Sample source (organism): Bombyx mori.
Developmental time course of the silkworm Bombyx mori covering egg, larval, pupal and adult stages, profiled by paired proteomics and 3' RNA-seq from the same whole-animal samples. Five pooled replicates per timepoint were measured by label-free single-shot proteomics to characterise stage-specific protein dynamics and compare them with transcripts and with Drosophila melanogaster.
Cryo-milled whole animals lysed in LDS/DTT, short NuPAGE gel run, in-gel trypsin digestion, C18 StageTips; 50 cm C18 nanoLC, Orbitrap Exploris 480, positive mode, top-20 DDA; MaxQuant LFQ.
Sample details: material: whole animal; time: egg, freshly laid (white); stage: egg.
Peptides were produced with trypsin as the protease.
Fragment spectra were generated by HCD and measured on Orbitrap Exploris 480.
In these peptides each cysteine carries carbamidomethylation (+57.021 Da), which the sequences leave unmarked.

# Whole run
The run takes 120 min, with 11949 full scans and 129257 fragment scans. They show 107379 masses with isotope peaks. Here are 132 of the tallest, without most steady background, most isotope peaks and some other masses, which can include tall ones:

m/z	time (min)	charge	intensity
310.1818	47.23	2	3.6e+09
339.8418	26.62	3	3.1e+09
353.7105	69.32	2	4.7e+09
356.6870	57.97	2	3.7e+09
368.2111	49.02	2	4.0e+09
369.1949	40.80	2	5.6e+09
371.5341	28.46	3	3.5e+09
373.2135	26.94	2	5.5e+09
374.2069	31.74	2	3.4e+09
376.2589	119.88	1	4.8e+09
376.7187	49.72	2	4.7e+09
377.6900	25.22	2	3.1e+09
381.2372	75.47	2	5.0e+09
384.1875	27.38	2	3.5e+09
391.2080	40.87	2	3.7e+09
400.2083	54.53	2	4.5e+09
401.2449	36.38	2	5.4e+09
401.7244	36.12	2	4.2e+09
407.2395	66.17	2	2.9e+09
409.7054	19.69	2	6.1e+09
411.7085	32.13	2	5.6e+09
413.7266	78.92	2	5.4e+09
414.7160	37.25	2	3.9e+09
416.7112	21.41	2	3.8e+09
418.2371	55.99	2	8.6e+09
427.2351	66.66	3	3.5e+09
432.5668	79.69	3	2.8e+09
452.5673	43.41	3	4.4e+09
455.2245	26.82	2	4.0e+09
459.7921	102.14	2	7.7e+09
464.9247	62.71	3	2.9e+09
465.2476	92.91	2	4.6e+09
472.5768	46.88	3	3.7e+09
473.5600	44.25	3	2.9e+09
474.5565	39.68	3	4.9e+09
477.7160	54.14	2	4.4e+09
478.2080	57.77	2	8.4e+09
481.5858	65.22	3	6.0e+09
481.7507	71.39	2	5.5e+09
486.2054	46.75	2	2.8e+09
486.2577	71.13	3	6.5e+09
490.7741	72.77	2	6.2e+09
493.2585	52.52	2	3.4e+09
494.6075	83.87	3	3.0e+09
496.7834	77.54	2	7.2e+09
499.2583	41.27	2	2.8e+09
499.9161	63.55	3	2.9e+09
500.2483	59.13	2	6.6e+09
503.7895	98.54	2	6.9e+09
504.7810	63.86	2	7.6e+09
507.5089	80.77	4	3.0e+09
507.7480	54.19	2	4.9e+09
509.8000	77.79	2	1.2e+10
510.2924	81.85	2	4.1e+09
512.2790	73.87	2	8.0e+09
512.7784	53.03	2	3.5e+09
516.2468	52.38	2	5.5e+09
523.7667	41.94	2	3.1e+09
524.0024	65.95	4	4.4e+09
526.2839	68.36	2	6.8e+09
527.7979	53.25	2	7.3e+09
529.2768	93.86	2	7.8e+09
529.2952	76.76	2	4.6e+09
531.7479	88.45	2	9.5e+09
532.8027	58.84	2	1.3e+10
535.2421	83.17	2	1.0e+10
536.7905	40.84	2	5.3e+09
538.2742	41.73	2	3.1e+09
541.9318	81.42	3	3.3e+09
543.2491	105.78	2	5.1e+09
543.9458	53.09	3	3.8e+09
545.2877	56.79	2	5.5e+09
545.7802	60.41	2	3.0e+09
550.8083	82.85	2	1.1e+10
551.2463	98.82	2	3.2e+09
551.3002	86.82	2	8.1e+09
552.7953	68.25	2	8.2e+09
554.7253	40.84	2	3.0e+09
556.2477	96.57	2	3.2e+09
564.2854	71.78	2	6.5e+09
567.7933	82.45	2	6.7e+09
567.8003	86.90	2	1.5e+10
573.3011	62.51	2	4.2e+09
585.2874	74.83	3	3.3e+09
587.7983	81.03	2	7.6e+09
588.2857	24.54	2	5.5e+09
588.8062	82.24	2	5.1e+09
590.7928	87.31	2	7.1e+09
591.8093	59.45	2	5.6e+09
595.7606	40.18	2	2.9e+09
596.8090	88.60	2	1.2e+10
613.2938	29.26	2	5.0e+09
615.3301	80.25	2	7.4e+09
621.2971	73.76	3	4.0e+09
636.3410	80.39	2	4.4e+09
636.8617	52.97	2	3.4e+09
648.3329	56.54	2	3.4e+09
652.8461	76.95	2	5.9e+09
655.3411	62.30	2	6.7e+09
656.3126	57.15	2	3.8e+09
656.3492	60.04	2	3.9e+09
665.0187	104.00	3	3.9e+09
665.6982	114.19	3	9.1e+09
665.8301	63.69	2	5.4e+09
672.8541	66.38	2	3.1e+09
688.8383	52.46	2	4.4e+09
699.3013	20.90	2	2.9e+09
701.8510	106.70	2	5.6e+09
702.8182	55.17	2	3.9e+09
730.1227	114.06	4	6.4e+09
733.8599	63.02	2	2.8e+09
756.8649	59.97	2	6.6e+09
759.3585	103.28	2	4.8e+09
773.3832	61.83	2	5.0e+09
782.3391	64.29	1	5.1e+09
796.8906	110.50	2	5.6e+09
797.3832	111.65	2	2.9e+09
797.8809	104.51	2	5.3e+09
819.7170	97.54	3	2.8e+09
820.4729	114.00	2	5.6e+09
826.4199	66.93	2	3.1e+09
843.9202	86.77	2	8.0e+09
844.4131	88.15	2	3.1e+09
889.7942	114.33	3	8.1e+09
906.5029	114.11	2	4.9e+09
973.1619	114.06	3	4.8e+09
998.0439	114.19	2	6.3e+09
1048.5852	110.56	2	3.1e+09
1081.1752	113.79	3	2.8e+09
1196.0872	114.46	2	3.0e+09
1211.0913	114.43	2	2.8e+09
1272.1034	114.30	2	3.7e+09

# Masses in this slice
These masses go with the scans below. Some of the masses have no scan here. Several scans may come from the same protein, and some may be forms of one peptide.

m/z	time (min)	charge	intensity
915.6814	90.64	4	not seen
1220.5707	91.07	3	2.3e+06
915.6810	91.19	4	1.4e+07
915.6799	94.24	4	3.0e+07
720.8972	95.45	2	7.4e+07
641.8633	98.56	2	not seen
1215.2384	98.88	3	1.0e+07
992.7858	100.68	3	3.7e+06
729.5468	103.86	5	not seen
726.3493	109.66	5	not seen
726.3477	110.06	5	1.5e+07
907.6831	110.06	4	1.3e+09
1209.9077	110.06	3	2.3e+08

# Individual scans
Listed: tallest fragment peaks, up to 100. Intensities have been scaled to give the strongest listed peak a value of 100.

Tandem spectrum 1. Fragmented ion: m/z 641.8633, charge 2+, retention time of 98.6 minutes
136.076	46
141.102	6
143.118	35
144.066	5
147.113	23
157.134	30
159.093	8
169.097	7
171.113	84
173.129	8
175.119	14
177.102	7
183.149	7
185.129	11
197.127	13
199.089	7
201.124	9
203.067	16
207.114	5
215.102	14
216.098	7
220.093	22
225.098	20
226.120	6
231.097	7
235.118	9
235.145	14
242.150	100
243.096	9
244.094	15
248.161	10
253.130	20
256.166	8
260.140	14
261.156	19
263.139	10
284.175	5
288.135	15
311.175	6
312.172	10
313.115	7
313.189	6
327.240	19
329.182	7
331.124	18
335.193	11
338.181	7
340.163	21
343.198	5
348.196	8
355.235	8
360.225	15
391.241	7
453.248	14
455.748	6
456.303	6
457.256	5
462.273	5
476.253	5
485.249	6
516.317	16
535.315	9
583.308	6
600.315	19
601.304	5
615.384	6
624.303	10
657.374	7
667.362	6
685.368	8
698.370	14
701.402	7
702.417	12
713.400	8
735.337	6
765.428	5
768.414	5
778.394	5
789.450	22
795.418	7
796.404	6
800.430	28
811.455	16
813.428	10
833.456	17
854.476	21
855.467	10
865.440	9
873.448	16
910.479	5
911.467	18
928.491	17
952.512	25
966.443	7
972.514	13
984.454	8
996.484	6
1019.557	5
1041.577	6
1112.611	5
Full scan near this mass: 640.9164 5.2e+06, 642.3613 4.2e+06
First choice: VAAIQSIFISHP 99%
From: Vitellogenin (VG, Q27309)
Fragment annotation: 143.12: a2, 171.11: b2, 235.12: y2-H2O, 242.15: b3, 253.13: y2, 256.17: int(AAI), 311.18: int(IQS-H2O), 313.19: int(AIQ), 327.24: a4, 329.18: int(IQS), 338.18: int(ISH), 340.16: y3, 348.20: y6-H2O 2+, 355.24: b4, 453.25: y4, 455.75: y8-H2O 2+, 476.25: int(QSIF), 485.25: int(FISH), 600.32: y5, 713.40: y6, 800.43: y7, 910.48: y8-H2O, 911.47: y8-NH3, 928.49: y8, 1041.58: y9, 1112.61: y10

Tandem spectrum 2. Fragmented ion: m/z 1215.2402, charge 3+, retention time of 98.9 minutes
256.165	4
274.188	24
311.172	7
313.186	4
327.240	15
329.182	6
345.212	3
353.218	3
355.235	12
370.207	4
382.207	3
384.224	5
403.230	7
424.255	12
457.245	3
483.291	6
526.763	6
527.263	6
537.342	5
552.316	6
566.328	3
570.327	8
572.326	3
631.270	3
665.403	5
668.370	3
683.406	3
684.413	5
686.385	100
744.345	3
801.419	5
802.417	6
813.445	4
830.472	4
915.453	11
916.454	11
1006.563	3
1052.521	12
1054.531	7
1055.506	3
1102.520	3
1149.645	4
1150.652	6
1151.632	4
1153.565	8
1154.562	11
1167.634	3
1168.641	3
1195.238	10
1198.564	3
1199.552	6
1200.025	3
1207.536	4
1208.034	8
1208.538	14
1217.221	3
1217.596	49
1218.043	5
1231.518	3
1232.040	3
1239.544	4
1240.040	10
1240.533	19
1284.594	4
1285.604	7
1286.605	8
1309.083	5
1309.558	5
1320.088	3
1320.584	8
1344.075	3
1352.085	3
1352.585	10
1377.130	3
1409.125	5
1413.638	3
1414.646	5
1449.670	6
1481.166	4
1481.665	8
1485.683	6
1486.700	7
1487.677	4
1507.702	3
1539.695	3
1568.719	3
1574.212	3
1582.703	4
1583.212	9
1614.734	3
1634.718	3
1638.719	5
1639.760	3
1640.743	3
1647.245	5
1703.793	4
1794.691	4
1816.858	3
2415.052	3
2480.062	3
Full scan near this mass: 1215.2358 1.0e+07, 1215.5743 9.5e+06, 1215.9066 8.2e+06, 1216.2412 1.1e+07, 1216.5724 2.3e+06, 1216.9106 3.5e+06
First choice: VAAIQSIFISHPTGEMMQAM[+15.9949]AEMTHNDPSVEVR 35% or VAAIQSIFISHPTGEMM[+15.9949]QAMAEMTHNDPSVEVR 30% or VAAIQSIFISHPTGEM[+15.9949]MQAMAEMTHNDPSVEVR 25%
From: Vitellogenin (VG, Q27309)
Fragment annotation for the leading candidate: 256.17: int(AAI), 274.19: y2, 311.17: int(IQS-H2O), 313.19: int(AIQ), 327.24: a4, 329.18: int(IQS), 355.24: b4, 384.22: int(AAIQ), 403.23: y3, 483.29: b5, 526.76: y9 2+, 527.26: y9 2+ isotope, 552.32: b6-H2O, 570.33: b6, 665.40: b7-H2O, 668.37: y6-H2O, 683.41: b7, 686.39: y6, 801.42: y7, 813.45: b8-NH3, 830.47: b8, 915.45: y8, 916.45: y8 isotope, 1052.52: y9, 1149.65: b11-H2O, 1150.65: b11-H2O isotope, 1153.57: y10, 1154.56: y10 isotope, 1167.63: b11, 1168.64: b11 isotope, 1284.59: y11, 1413.64: y12, 1481.17: y26 2+, 1481.67: y26 2+ isotope

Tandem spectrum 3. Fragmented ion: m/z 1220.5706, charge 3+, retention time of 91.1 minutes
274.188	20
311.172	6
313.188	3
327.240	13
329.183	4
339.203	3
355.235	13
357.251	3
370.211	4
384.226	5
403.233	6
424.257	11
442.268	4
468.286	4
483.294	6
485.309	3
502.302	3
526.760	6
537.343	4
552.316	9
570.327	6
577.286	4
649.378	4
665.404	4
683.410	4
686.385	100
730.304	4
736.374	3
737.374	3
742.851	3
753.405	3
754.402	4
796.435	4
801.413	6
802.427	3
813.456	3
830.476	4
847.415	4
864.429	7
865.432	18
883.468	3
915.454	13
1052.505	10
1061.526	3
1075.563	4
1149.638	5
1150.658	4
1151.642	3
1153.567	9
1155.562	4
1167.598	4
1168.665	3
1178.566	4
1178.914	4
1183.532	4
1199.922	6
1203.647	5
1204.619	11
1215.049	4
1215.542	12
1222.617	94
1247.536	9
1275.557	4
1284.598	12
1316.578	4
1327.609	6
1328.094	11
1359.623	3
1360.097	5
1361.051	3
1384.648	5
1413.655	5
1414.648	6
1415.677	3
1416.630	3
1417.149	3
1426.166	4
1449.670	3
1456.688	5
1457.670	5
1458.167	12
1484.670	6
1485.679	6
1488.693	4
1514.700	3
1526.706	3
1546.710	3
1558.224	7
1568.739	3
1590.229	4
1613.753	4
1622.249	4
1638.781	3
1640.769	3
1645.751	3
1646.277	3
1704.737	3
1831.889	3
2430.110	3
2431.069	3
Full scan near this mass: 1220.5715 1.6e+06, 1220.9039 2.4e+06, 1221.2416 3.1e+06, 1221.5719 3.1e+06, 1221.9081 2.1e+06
First choice: VAAIQSIFISHPTGEM[+15.9949]M[+15.9949]QAMAEMTHNDPSVEVR 40% or VAAIQSIFISHPTGEMM[+15.9949]QAM[+15.9949]AEMTHNDPSVEVR 30% or VAAIQSIFISHPTGEM[+15.9949]MQAM[+15.9949]AEMTHNDPSVEVR 25%
From: Vitellogenin (VG, Q27309)
Fragment annotation for the leading candidate: 274.19: y2, 311.17: int(IQS-H2O), 313.19: int(AIQ), 327.24: a4, 329.18: int(IQS), 355.24: b4, 384.23: int(AAIQ), 403.23: y3, 442.27: int(IQSI), 483.29: b5, 502.30: y4, 526.76: y9 2+, 552.32: b6-H2O, 570.33: b6, 577.29: y10 2+, 665.40: b7-H2O, 683.41: b7, 686.39: y6, 742.85: y13 2+, 801.41: y7, 813.46: b8-NH3, 830.48: b8, 915.45: y8, 1052.51: y9, 1149.64: b11-H2O, 1153.57: y10, 1284.60: y11, 1413.66: y12, 1414.65: y12 isotope, 1484.67: y13, 1485.68: y13 isotope

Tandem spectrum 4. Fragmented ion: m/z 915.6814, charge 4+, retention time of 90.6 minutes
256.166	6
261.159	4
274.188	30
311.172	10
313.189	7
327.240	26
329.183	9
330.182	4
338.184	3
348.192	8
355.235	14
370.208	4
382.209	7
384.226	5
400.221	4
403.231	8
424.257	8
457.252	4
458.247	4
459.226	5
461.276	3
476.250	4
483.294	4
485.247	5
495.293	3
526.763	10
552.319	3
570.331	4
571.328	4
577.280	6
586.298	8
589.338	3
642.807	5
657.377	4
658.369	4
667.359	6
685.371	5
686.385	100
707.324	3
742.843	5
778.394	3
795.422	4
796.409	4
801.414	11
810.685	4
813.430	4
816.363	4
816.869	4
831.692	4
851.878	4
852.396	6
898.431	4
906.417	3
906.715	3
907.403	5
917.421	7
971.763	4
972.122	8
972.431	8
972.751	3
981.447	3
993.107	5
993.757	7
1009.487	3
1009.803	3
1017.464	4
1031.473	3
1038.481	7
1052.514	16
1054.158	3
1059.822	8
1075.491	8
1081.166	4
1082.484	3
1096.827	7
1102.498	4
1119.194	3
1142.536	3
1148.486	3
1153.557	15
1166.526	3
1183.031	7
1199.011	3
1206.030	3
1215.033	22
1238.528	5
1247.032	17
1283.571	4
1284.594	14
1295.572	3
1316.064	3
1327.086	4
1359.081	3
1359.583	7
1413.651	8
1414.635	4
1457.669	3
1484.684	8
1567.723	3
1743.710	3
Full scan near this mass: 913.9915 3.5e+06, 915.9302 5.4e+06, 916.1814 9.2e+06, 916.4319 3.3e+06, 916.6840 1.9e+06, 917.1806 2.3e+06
First choice: VAAIQSIFISHPTGEM[+15.9949]MQAM[+15.9949]AEMTHNDPSVEVR 70% or VAAIQSIFISHPTGEMM[+15.9949]QAM[+15.9949]AEMTHNDPSVEVR 25%
From: Vitellogenin (VG, Q27309)
Fragment annotation for the leading candidate: 256.17: int(AAI), 261.16: int(IF), 274.19: y2, 311.17: int(IQS-H2O), 313.19: int(AIQ), 327.24: a4, 329.18: int(IQS), 330.18: int(SIF-H2O), 338.18: int(ISH), 348.19: int(SIF), 355.24: b4, 384.23: int(AAIQ), 400.22: int(AIQS), 403.23: y3, 461.28: int(SIFI), 476.25: int(QSIF), 483.29: b5, 526.76: y9 2+, 552.32: b6-H2O, 570.33: b6, 571.33: y5-H2O, 577.28: y10 2+, 589.34: y5, 642.81: y11 2+, 686.39: y6, 707.32: y12 2+, 742.84: y13 2+, 801.41: y7, 816.36: y14 2+, 816.87: y14 2+ isotope, 831.69: y22 3+, 851.88: y15 2+, 898.43: y8-NH3, 907.40: y16-NH3 2+, 972.43: y17-H2O 2+, 993.11: y26 3+, 1052.51: y9, 1059.82: y28 3+, 1102.50: y29 3+, 1153.56: y10, 1215.03: y22-CH4SO 2+, 1238.53: y22-NH3 2+, 1247.03: y22 2+, 1284.59: y11, 1327.09: y24-CH4SO 2+, 1359.08: y24 2+, 1359.58: y24 2+ isotope, 1413.65: y12, 1484.68: y13, 1567.72: y14-CH4SO

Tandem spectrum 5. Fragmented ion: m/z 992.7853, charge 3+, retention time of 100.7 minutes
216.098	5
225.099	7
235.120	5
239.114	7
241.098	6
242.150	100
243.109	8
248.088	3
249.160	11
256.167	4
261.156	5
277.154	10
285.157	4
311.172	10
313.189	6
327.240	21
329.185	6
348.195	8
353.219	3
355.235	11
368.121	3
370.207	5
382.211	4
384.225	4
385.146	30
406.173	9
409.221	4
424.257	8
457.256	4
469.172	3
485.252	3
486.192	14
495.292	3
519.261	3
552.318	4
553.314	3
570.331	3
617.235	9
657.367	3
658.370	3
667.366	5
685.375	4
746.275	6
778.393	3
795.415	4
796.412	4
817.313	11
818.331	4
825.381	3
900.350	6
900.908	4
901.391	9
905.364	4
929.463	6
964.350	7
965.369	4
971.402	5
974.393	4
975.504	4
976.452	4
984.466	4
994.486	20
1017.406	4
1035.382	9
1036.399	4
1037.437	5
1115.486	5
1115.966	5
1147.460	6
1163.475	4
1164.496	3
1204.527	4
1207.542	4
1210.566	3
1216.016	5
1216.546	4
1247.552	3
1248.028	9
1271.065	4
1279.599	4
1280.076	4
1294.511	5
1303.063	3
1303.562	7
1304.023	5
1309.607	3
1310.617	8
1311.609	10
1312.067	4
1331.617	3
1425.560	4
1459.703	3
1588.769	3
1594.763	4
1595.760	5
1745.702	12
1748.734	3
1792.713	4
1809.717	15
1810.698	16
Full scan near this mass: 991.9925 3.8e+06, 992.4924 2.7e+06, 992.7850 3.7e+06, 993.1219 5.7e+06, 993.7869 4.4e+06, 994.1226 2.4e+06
First choice: VAAIQSIFISHPTGEMMQAM[+15.9949]AEMTHND 95%
From: Vitellogenin (VG, Q27309)
Fragment annotation: 242.15: b3, 248.09: y2, 256.17: int(AAI), 311.17: int(IQS-H2O), 313.19: int(AIQ), 327.24: a4, 329.19: int(IQS), 348.20: int(SIF), 355.24: b4, 368.12: y3-NH3, 384.23: int(AAIQ), 385.15: y3, 469.17: y4-NH3, 485.25: int(FISH), 486.19: y4, 552.32: b6-H2O, 570.33: b6, 617.24: y5, 746.28: y6, 817.31: y7, 900.35: y8-CH4SO, 905.36: y16 2+, 964.35: y8, 965.37: y17-NH3 2+, 1017.41: y18 2+, 1035.38: y9, 1147.46: y20 2+, 1247.55: y22 2+, 1294.51: y11, 1303.06: y23-NH3 2+, 1303.56: y23-NH3 2+ isotope, 1745.70: y16-CH4SO, 1809.72: y16

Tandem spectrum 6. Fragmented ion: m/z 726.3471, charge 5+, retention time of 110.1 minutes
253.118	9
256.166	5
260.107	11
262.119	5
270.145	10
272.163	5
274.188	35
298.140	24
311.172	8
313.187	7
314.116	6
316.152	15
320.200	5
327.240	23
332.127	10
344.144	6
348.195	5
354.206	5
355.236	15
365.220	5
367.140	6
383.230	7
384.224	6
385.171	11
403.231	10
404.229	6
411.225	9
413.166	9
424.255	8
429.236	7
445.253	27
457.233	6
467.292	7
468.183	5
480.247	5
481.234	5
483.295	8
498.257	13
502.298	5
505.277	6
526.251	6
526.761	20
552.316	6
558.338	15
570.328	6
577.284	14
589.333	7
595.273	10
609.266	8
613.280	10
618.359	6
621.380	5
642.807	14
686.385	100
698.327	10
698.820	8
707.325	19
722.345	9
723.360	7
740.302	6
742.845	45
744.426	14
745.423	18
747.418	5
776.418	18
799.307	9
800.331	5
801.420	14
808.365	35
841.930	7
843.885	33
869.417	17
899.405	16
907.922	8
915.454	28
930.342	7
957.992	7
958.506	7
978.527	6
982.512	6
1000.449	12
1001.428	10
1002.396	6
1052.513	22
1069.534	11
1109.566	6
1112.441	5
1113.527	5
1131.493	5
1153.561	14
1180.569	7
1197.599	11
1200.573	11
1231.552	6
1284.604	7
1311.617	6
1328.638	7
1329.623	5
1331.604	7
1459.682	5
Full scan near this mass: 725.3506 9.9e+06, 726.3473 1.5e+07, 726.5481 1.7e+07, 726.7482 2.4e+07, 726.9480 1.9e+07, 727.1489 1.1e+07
First choice: VAAIQSIFISHPTGEMMQAMAEMTHNDPSVEVR 99%
From: Vitellogenin (VG, Q27309)
Fragment annotation: 256.17: int(AAI), 260.11: int(MQ), 274.19: y2, 298.14: int(SVE-H2O), 313.19: int(AIQ), 314.12: int(MAE-H2O), 316.15: int(SVE), 327.24: a4, 332.13: int(MAE), 348.20: int(SIF), 355.24: b4, 367.14: int(HND), 384.22: int(AAIQ), 385.17: int(PTGE), 403.23: y3, 468.18: int(THND), 483.30: b5, 502.30: y4, 526.76: y9 2+, 552.32: b6-H2O, 570.33: b6, 577.28: y10 2+, 589.33: y5, 642.81: y11 2+, 686.39: y6, 698.33: y12-H2O 2+, 698.82: y12-NH3 2+, 707.33: y12 2+, 742.85: y13 2+, 776.42: b15 2+, 801.42: y7, 808.37: y14 2+, 841.93: b16 2+, 843.89: y15 2+, 899.41: y16-NH3 2+, 907.92: y16 2+, 915.45: y8, 1052.51: y9, 1153.56: y10, 1284.60: y11

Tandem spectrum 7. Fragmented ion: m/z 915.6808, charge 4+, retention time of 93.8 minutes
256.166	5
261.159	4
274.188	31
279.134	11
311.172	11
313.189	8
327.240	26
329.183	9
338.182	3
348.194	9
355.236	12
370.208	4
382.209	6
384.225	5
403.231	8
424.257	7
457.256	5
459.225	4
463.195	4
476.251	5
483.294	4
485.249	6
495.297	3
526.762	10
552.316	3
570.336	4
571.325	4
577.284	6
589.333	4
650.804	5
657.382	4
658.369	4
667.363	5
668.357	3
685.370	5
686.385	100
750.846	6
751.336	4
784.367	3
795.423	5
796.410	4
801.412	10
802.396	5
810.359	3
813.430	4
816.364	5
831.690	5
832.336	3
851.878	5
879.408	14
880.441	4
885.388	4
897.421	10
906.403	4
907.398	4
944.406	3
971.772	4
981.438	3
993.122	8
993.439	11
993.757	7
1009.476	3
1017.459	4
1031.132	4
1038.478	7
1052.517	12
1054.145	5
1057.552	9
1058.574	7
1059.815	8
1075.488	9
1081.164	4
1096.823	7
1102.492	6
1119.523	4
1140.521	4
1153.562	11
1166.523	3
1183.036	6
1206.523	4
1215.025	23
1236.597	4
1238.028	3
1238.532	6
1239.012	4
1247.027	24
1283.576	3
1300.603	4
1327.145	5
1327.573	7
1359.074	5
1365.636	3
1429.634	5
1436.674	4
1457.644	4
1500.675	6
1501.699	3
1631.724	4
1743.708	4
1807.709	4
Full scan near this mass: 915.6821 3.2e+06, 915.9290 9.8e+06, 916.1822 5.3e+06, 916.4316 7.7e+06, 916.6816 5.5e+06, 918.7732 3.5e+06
Compared with scan 6, this peptide measures about 31.99 Da heavier. Shared peaks include scan 6's y3, y5, y6, y7, y9, y9 2+, y10 and y10 2+.
First choice: VAAIQSIFISHPTGEM[+15.9949]MQAMAEM[+15.9949]THNDPSVEVR 80% or VAAIQSIFISHPTGEMM[+15.9949]QAMAEM[+15.9949]THNDPSVEVR 15%
From: Vitellogenin (VG, Q27309)
Fragment annotation for the leading candidate: 256.17: int(AAI), 261.16: int(IF), 274.19: y2, 311.17: int(IQS-H2O), 313.19: int(AIQ), 327.24: a4, 329.18: int(IQS), 338.18: int(ISH), 348.19: int(SIF), 355.24: b4, 384.23: int(AAIQ), 403.23: y3, 476.25: int(QSIF), 483.29: b5, 485.25: int(FISH), 526.76: y9 2+, 552.32: b6-H2O, 570.34: b6, 571.33: y5-H2O, 577.28: y10 2+, 589.33: y5, 650.80: y11 2+, 686.39: y6, 750.85: y13 2+, 784.37: y14-CH4SO 2+, 801.41: y7, 816.36: y14 2+, 831.69: y22 3+, 851.88: y15 2+, 906.40: y24 3+, 907.40: y16-NH3 2+, 981.44: y17 2+, 993.12: y26 3+, 1052.52: y9, 1059.82: y28 3+, 1102.49: y29 3+, 1153.56: y10, 1236.60: y11-CH4SO, 1238.03: y22-H2O 2+, 1238.53: y22-NH3 2+, 1247.03: y22 2+, 1283.58: y11-NH3, 1300.60: y11, 1359.07: y24 2+, 1365.64: y12-CH4SO, 1429.63: y12, 1436.67: y13-CH4SO, 1500.68: y13, 1631.72: y14

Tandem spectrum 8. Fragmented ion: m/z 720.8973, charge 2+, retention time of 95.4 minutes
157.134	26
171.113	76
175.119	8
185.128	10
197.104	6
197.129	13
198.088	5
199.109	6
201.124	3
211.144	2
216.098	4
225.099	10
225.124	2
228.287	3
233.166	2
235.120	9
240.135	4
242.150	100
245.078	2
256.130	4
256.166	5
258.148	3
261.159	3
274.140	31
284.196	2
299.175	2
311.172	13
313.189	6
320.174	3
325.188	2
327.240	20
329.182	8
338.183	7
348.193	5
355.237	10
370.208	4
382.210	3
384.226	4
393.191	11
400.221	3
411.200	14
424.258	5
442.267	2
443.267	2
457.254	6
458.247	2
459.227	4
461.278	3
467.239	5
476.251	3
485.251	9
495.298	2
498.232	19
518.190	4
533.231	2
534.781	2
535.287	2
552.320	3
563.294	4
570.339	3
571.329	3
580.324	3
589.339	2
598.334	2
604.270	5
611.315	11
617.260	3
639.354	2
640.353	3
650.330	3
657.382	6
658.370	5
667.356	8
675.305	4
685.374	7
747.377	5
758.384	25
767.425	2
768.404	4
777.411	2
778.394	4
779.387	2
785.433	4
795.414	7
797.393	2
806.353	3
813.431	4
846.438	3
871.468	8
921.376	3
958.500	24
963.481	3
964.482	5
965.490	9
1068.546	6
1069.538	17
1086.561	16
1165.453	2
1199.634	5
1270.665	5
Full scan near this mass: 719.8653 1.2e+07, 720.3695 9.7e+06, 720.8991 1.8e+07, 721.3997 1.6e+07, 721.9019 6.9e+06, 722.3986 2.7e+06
Compared with scan 1, the neutral mass is about 158.07 Da heavier. Recurring here: scan 1's b2, b3 and b4. Moved by the same mass: scan 1's y2 to 411.20 (y4 here), y3 to 498.23 (y5 here), y4 to 611.32 (y6 here), y5 to 758.38 (y7 here), y6 to 871.47 (y8 here).
First choice: VAAIQSIFISHPTG 99%
From: Vitellogenin (VG, Q27309)
Fragment annotation: 157.13: int(AI-CO), 171.11: b2, 185.13: int(AI), 197.10: int(SH-CO), 198.09: int(QS-H2O), 199.11: int(PT), 201.12: int(SI), 216.10: int(QS), 225.10: int(SH), 233.17: int(IF-CO), 235.12: int(HP), 242.15: b3, 256.13: y3-H2O, 256.17: int(AAI), 261.16: int(IF), 274.14: y3, 311.17: int(IQS-H2O), 313.19: int(AIQ), 320.17: int(ISH-H2O), 327.24: a4, 329.18: int(IQS), 338.18: int(ISH), 348.19: int(SIF), 355.24: b4, 384.23: int(AAIQ), 393.19: y4-H2O, 400.22: int(AIQS), 411.20: y4, 442.27: int(IQSI), 461.28: int(SIFI), 476.25: int(QSIF), 485.25: int(FISH), 498.23: y5, 534.78: y10-H2O 2+, 535.29: y10-H2O 2+ isotope, 552.32: b6-H2O, 611.32: y6, 758.38: y7, 871.47: y8, 958.50: y9, 1068.55: y10-H2O, 1069.54: y10-NH3, 1086.56: y10, 1199.63: y11

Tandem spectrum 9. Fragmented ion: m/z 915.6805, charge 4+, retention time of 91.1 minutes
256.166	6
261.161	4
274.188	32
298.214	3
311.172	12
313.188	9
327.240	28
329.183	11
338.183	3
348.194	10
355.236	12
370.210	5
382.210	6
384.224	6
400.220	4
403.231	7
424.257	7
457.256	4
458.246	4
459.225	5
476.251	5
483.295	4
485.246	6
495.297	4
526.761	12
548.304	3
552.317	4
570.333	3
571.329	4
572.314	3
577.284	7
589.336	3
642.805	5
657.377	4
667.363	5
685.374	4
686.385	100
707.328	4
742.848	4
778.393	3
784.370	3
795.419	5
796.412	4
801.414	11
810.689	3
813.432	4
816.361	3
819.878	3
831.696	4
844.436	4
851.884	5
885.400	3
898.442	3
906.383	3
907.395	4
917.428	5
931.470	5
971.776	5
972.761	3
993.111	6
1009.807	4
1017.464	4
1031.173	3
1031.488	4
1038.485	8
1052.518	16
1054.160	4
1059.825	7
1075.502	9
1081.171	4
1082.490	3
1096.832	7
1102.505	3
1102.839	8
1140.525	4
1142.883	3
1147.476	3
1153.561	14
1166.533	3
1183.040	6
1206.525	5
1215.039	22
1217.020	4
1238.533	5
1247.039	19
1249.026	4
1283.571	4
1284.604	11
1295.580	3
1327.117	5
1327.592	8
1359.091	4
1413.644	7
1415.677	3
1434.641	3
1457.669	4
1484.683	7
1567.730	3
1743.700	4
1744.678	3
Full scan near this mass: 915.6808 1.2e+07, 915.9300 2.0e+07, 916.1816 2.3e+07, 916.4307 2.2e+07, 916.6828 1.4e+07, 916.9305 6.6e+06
Relative to scan 6, this peptide measures about 31.99 Da heavier. Shared peaks include that scan's y9, y9 2+, y10, y10 2+, y11, y11 2+, y12 2+ and y13 2+.
First choice: VAAIQSIFISHPTGEM[+15.9949]MQAM[+15.9949]AEMTHNDPSVEVR 55% or VAAIQSIFISHPTGEMM[+15.9949]QAM[+15.9949]AEMTHNDPSVEVR 40%
From: Vitellogenin (VG, Q27309)
Fragment annotation for the leading candidate: 256.17: int(AAI), 261.16: int(IF), 274.19: y2, 311.17: int(IQS-H2O), 313.19: int(AIQ), 327.24: a4, 329.18: int(IQS), 338.18: int(ISH), 348.19: int(SIF), 355.24: b4, 384.22: int(AAIQ), 400.22: int(AIQS), 403.23: y3, 476.25: int(QSIF), 483.30: b5, 526.76: y9 2+, 552.32: b6-H2O, 570.33: b6, 571.33: y5-H2O, 572.31: y5-NH3, 577.28: y10 2+, 589.34: y5, 642.81: y11 2+, 686.39: y6, 707.33: y12 2+, 742.85: y13 2+, 784.37: y14-CH4SO 2+, 801.41: y7, 816.36: y14 2+, 831.70: y22 3+, 851.88: y15 2+, 898.44: y8-NH3, 906.38: y24 3+, 907.40: y16-NH3 2+, 993.11: y26 3+, 1052.52: y9, 1059.83: y28 3+, 1102.51: y29 3+, 1102.84: y29 3+ isotope, 1153.56: y10, 1215.04: y22-CH4SO 2+, 1238.53: y22-NH3 2+, 1247.04: y22 2+, 1284.60: y11, 1295.58: b24-H2O 2+, 1359.09: y24 2+, 1413.64: y12, 1484.68: y13, 1567.73: y14-CH4SO

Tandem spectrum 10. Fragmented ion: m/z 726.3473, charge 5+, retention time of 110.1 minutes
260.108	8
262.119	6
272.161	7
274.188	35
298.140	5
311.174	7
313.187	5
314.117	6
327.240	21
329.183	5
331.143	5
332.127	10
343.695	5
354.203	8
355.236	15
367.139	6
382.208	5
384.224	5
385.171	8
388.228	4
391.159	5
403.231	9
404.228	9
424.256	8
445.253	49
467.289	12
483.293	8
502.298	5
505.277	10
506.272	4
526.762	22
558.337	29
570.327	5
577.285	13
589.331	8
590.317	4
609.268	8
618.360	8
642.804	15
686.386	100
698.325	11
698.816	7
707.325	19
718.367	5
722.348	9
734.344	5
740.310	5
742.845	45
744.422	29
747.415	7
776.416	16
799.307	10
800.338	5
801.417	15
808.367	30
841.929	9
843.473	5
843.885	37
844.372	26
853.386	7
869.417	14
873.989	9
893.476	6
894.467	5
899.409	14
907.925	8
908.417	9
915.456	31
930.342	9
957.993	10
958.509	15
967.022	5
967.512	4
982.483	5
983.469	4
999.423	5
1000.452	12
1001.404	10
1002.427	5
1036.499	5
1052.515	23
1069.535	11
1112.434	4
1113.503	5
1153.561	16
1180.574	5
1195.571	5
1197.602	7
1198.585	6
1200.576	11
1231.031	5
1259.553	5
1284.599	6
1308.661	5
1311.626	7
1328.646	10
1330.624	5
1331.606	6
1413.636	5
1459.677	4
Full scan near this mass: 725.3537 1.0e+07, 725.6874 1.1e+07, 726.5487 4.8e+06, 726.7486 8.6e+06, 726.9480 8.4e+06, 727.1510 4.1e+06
Same precursor as scan 6 and at about the same time. The peaks in common include scan 6's y10, y10 2+, y11, y11 2+, y12 2+, y13 2+, y14 2+ and y15 2+.
First choice: VAAIQSIFISHPTGEMMQAMAEMTHNDPSVEVR 99%
From: Vitellogenin (VG, Q27309)
Fragment annotation: 260.11: int(MQ), 274.19: y2, 311.17: int(IQS-H2O), 313.19: int(AIQ), 314.12: int(MAE-H2O), 327.24: a4, 329.18: int(IQS), 331.14: int(MQA), 332.13: int(MAE), 343.70: y6 2+, 355.24: b4, 367.14: int(HND), 384.22: int(AAIQ), 385.17: int(PTGE), 403.23: y3, 483.29: b5, 502.30: y4, 526.76: y9 2+, 570.33: b6, 577.29: y10 2+, 589.33: y5, 642.80: y11 2+, 686.39: y6, 698.33: y12-H2O 2+, 698.82: y12-NH3 2+, 707.33: y12 2+, 742.85: y13 2+, 776.42: b15 2+, 801.42: y7, 808.37: y14 2+, 841.93: b16 2+, 843.89: y15 2+, 899.41: y16-NH3 2+, 915.46: y8, 1052.52: y9, 1153.56: y10, 1231.03: y22 2+, 1284.60: y11, 1413.64: y12
Probably co-isolated: NFELNIHLEGNFELTGATR, charge 3, m/z 725.70; its peaks: 262.12: b2, 391.16: b3, 404.23: y4, 505.28: y5, 618.36: y6, 894.47: y8

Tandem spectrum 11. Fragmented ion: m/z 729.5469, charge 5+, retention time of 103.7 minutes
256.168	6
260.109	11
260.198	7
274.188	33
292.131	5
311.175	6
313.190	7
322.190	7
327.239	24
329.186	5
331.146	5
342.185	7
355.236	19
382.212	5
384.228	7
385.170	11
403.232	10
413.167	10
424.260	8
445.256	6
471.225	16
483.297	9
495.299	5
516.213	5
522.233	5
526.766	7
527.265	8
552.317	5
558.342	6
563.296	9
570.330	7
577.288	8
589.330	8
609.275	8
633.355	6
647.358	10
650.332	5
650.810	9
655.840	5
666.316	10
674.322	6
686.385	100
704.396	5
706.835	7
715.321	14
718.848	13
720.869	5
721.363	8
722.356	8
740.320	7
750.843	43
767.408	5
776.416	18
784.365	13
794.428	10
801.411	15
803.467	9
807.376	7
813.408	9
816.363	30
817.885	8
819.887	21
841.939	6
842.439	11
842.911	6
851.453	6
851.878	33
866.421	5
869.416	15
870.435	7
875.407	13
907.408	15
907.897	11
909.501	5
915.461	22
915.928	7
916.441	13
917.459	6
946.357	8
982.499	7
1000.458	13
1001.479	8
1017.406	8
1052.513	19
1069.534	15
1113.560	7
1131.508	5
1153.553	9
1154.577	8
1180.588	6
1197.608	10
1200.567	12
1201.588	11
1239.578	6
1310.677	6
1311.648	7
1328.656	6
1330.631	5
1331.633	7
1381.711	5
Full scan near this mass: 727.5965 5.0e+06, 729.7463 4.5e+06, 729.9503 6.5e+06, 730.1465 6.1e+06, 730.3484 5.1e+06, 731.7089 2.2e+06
Against scan 10, this peptide measures about 16.00 Da heavier. Shared peaks include scan 10's y5, y6, y7, y8, y9, y9 2+, y10 and y10 2+. Shifted by that mass, divided by the ion's charge: that scan's y11 2+ to 650.81, y12 2+ to 715.32, y13 2+ to 750.84, y14 2+ to 816.36, y15 2+ to 851.88.
First choice: VAAIQSIFISHPTGEMMQAMAEM[+15.9949]THNDPSVEVR 98%
From: Vitellogenin (VG, Q27309)
Fragment annotation: 256.17: int(AAI), 260.11: int(MQ), 274.19: y2, 313.19: int(AIQ), 327.24: a4, 331.15: int(MQA), 355.24: b4, 384.23: int(AAIQ), 385.17: int(PTGE), 403.23: y3, 483.30: b5, 516.21: int(PTGEM), 526.77: y9 2+, 527.27: y9 2+ isotope, 552.32: b6-H2O, 570.33: b6, 577.29: y10 2+, 589.33: y5, 650.81: y11 2+, 686.39: y6, 715.32: y12 2+, 718.85: y13-CH4SO 2+, 750.84: y13 2+, 767.41: b15-H2O 2+, 776.42: b15 2+, 784.37: y14-CH4SO 2+, 801.41: y7, 816.36: y14 2+, 819.89: y15-CH4SO 2+, 841.94: b16 2+, 842.44: b16 2+ isotope, 851.88: y15 2+, 907.41: y16-NH3 2+, 915.46: y8, 1052.51: y9, 1153.55: y10

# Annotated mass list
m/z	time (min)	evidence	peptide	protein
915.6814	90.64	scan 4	VAAIQSIFISHPTGEM[+15.9949]MQAM[+15.9949]AEMTHNDPSVEVR (site uncertain)	VG
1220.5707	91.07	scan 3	VAAIQSIFISHPTGEM[+15.9949]M[+15.9949]QAMAEMTHNDPSVEVR (site uncertain)	VG
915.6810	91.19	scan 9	VAAIQSIFISHPTGEM[+15.9949]MQAM[+15.9949]AEMTHNDPSVEVR (site uncertain)	VG
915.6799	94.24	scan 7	VAAIQSIFISHPTGEM[+15.9949]MQAMAEM[+15.9949]THNDPSVEVR (site uncertain)	VG
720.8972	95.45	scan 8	VAAIQSIFISHPTG	VG
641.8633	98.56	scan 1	VAAIQSIFISHP	VG
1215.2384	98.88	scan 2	VAAIQSIFISHPTGEMMQAM[+15.9949]AEMTHNDPSVEVR (site uncertain)	VG
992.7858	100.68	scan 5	VAAIQSIFISHPTGEMMQAM[+15.9949]AEMTHND	VG
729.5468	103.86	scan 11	VAAIQSIFISHPTGEMMQAMAEM[+15.9949]THNDPSVEVR	VG
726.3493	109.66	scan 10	VAAIQSIFISHPTGEMMQAMAEMTHNDPSVEVR	VG
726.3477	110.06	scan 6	VAAIQSIFISHPTGEMMQAMAEMTHNDPSVEVR	VG
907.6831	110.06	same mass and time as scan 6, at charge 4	VAAIQSIFISHPTGEMMQAMAEMTHNDPSVEVR	VG
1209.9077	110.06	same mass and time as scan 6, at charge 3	VAAIQSIFISHPTGEMMQAMAEMTHNDPSVEVR	VG

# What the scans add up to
- Scans 1, 2, 3, 4, 5, 6, 7, 8, 9, 10 and 11: 4 peptides of Vitellogenin (VG, Q27309). These scans cover residues 705-737 of its 1782 residues.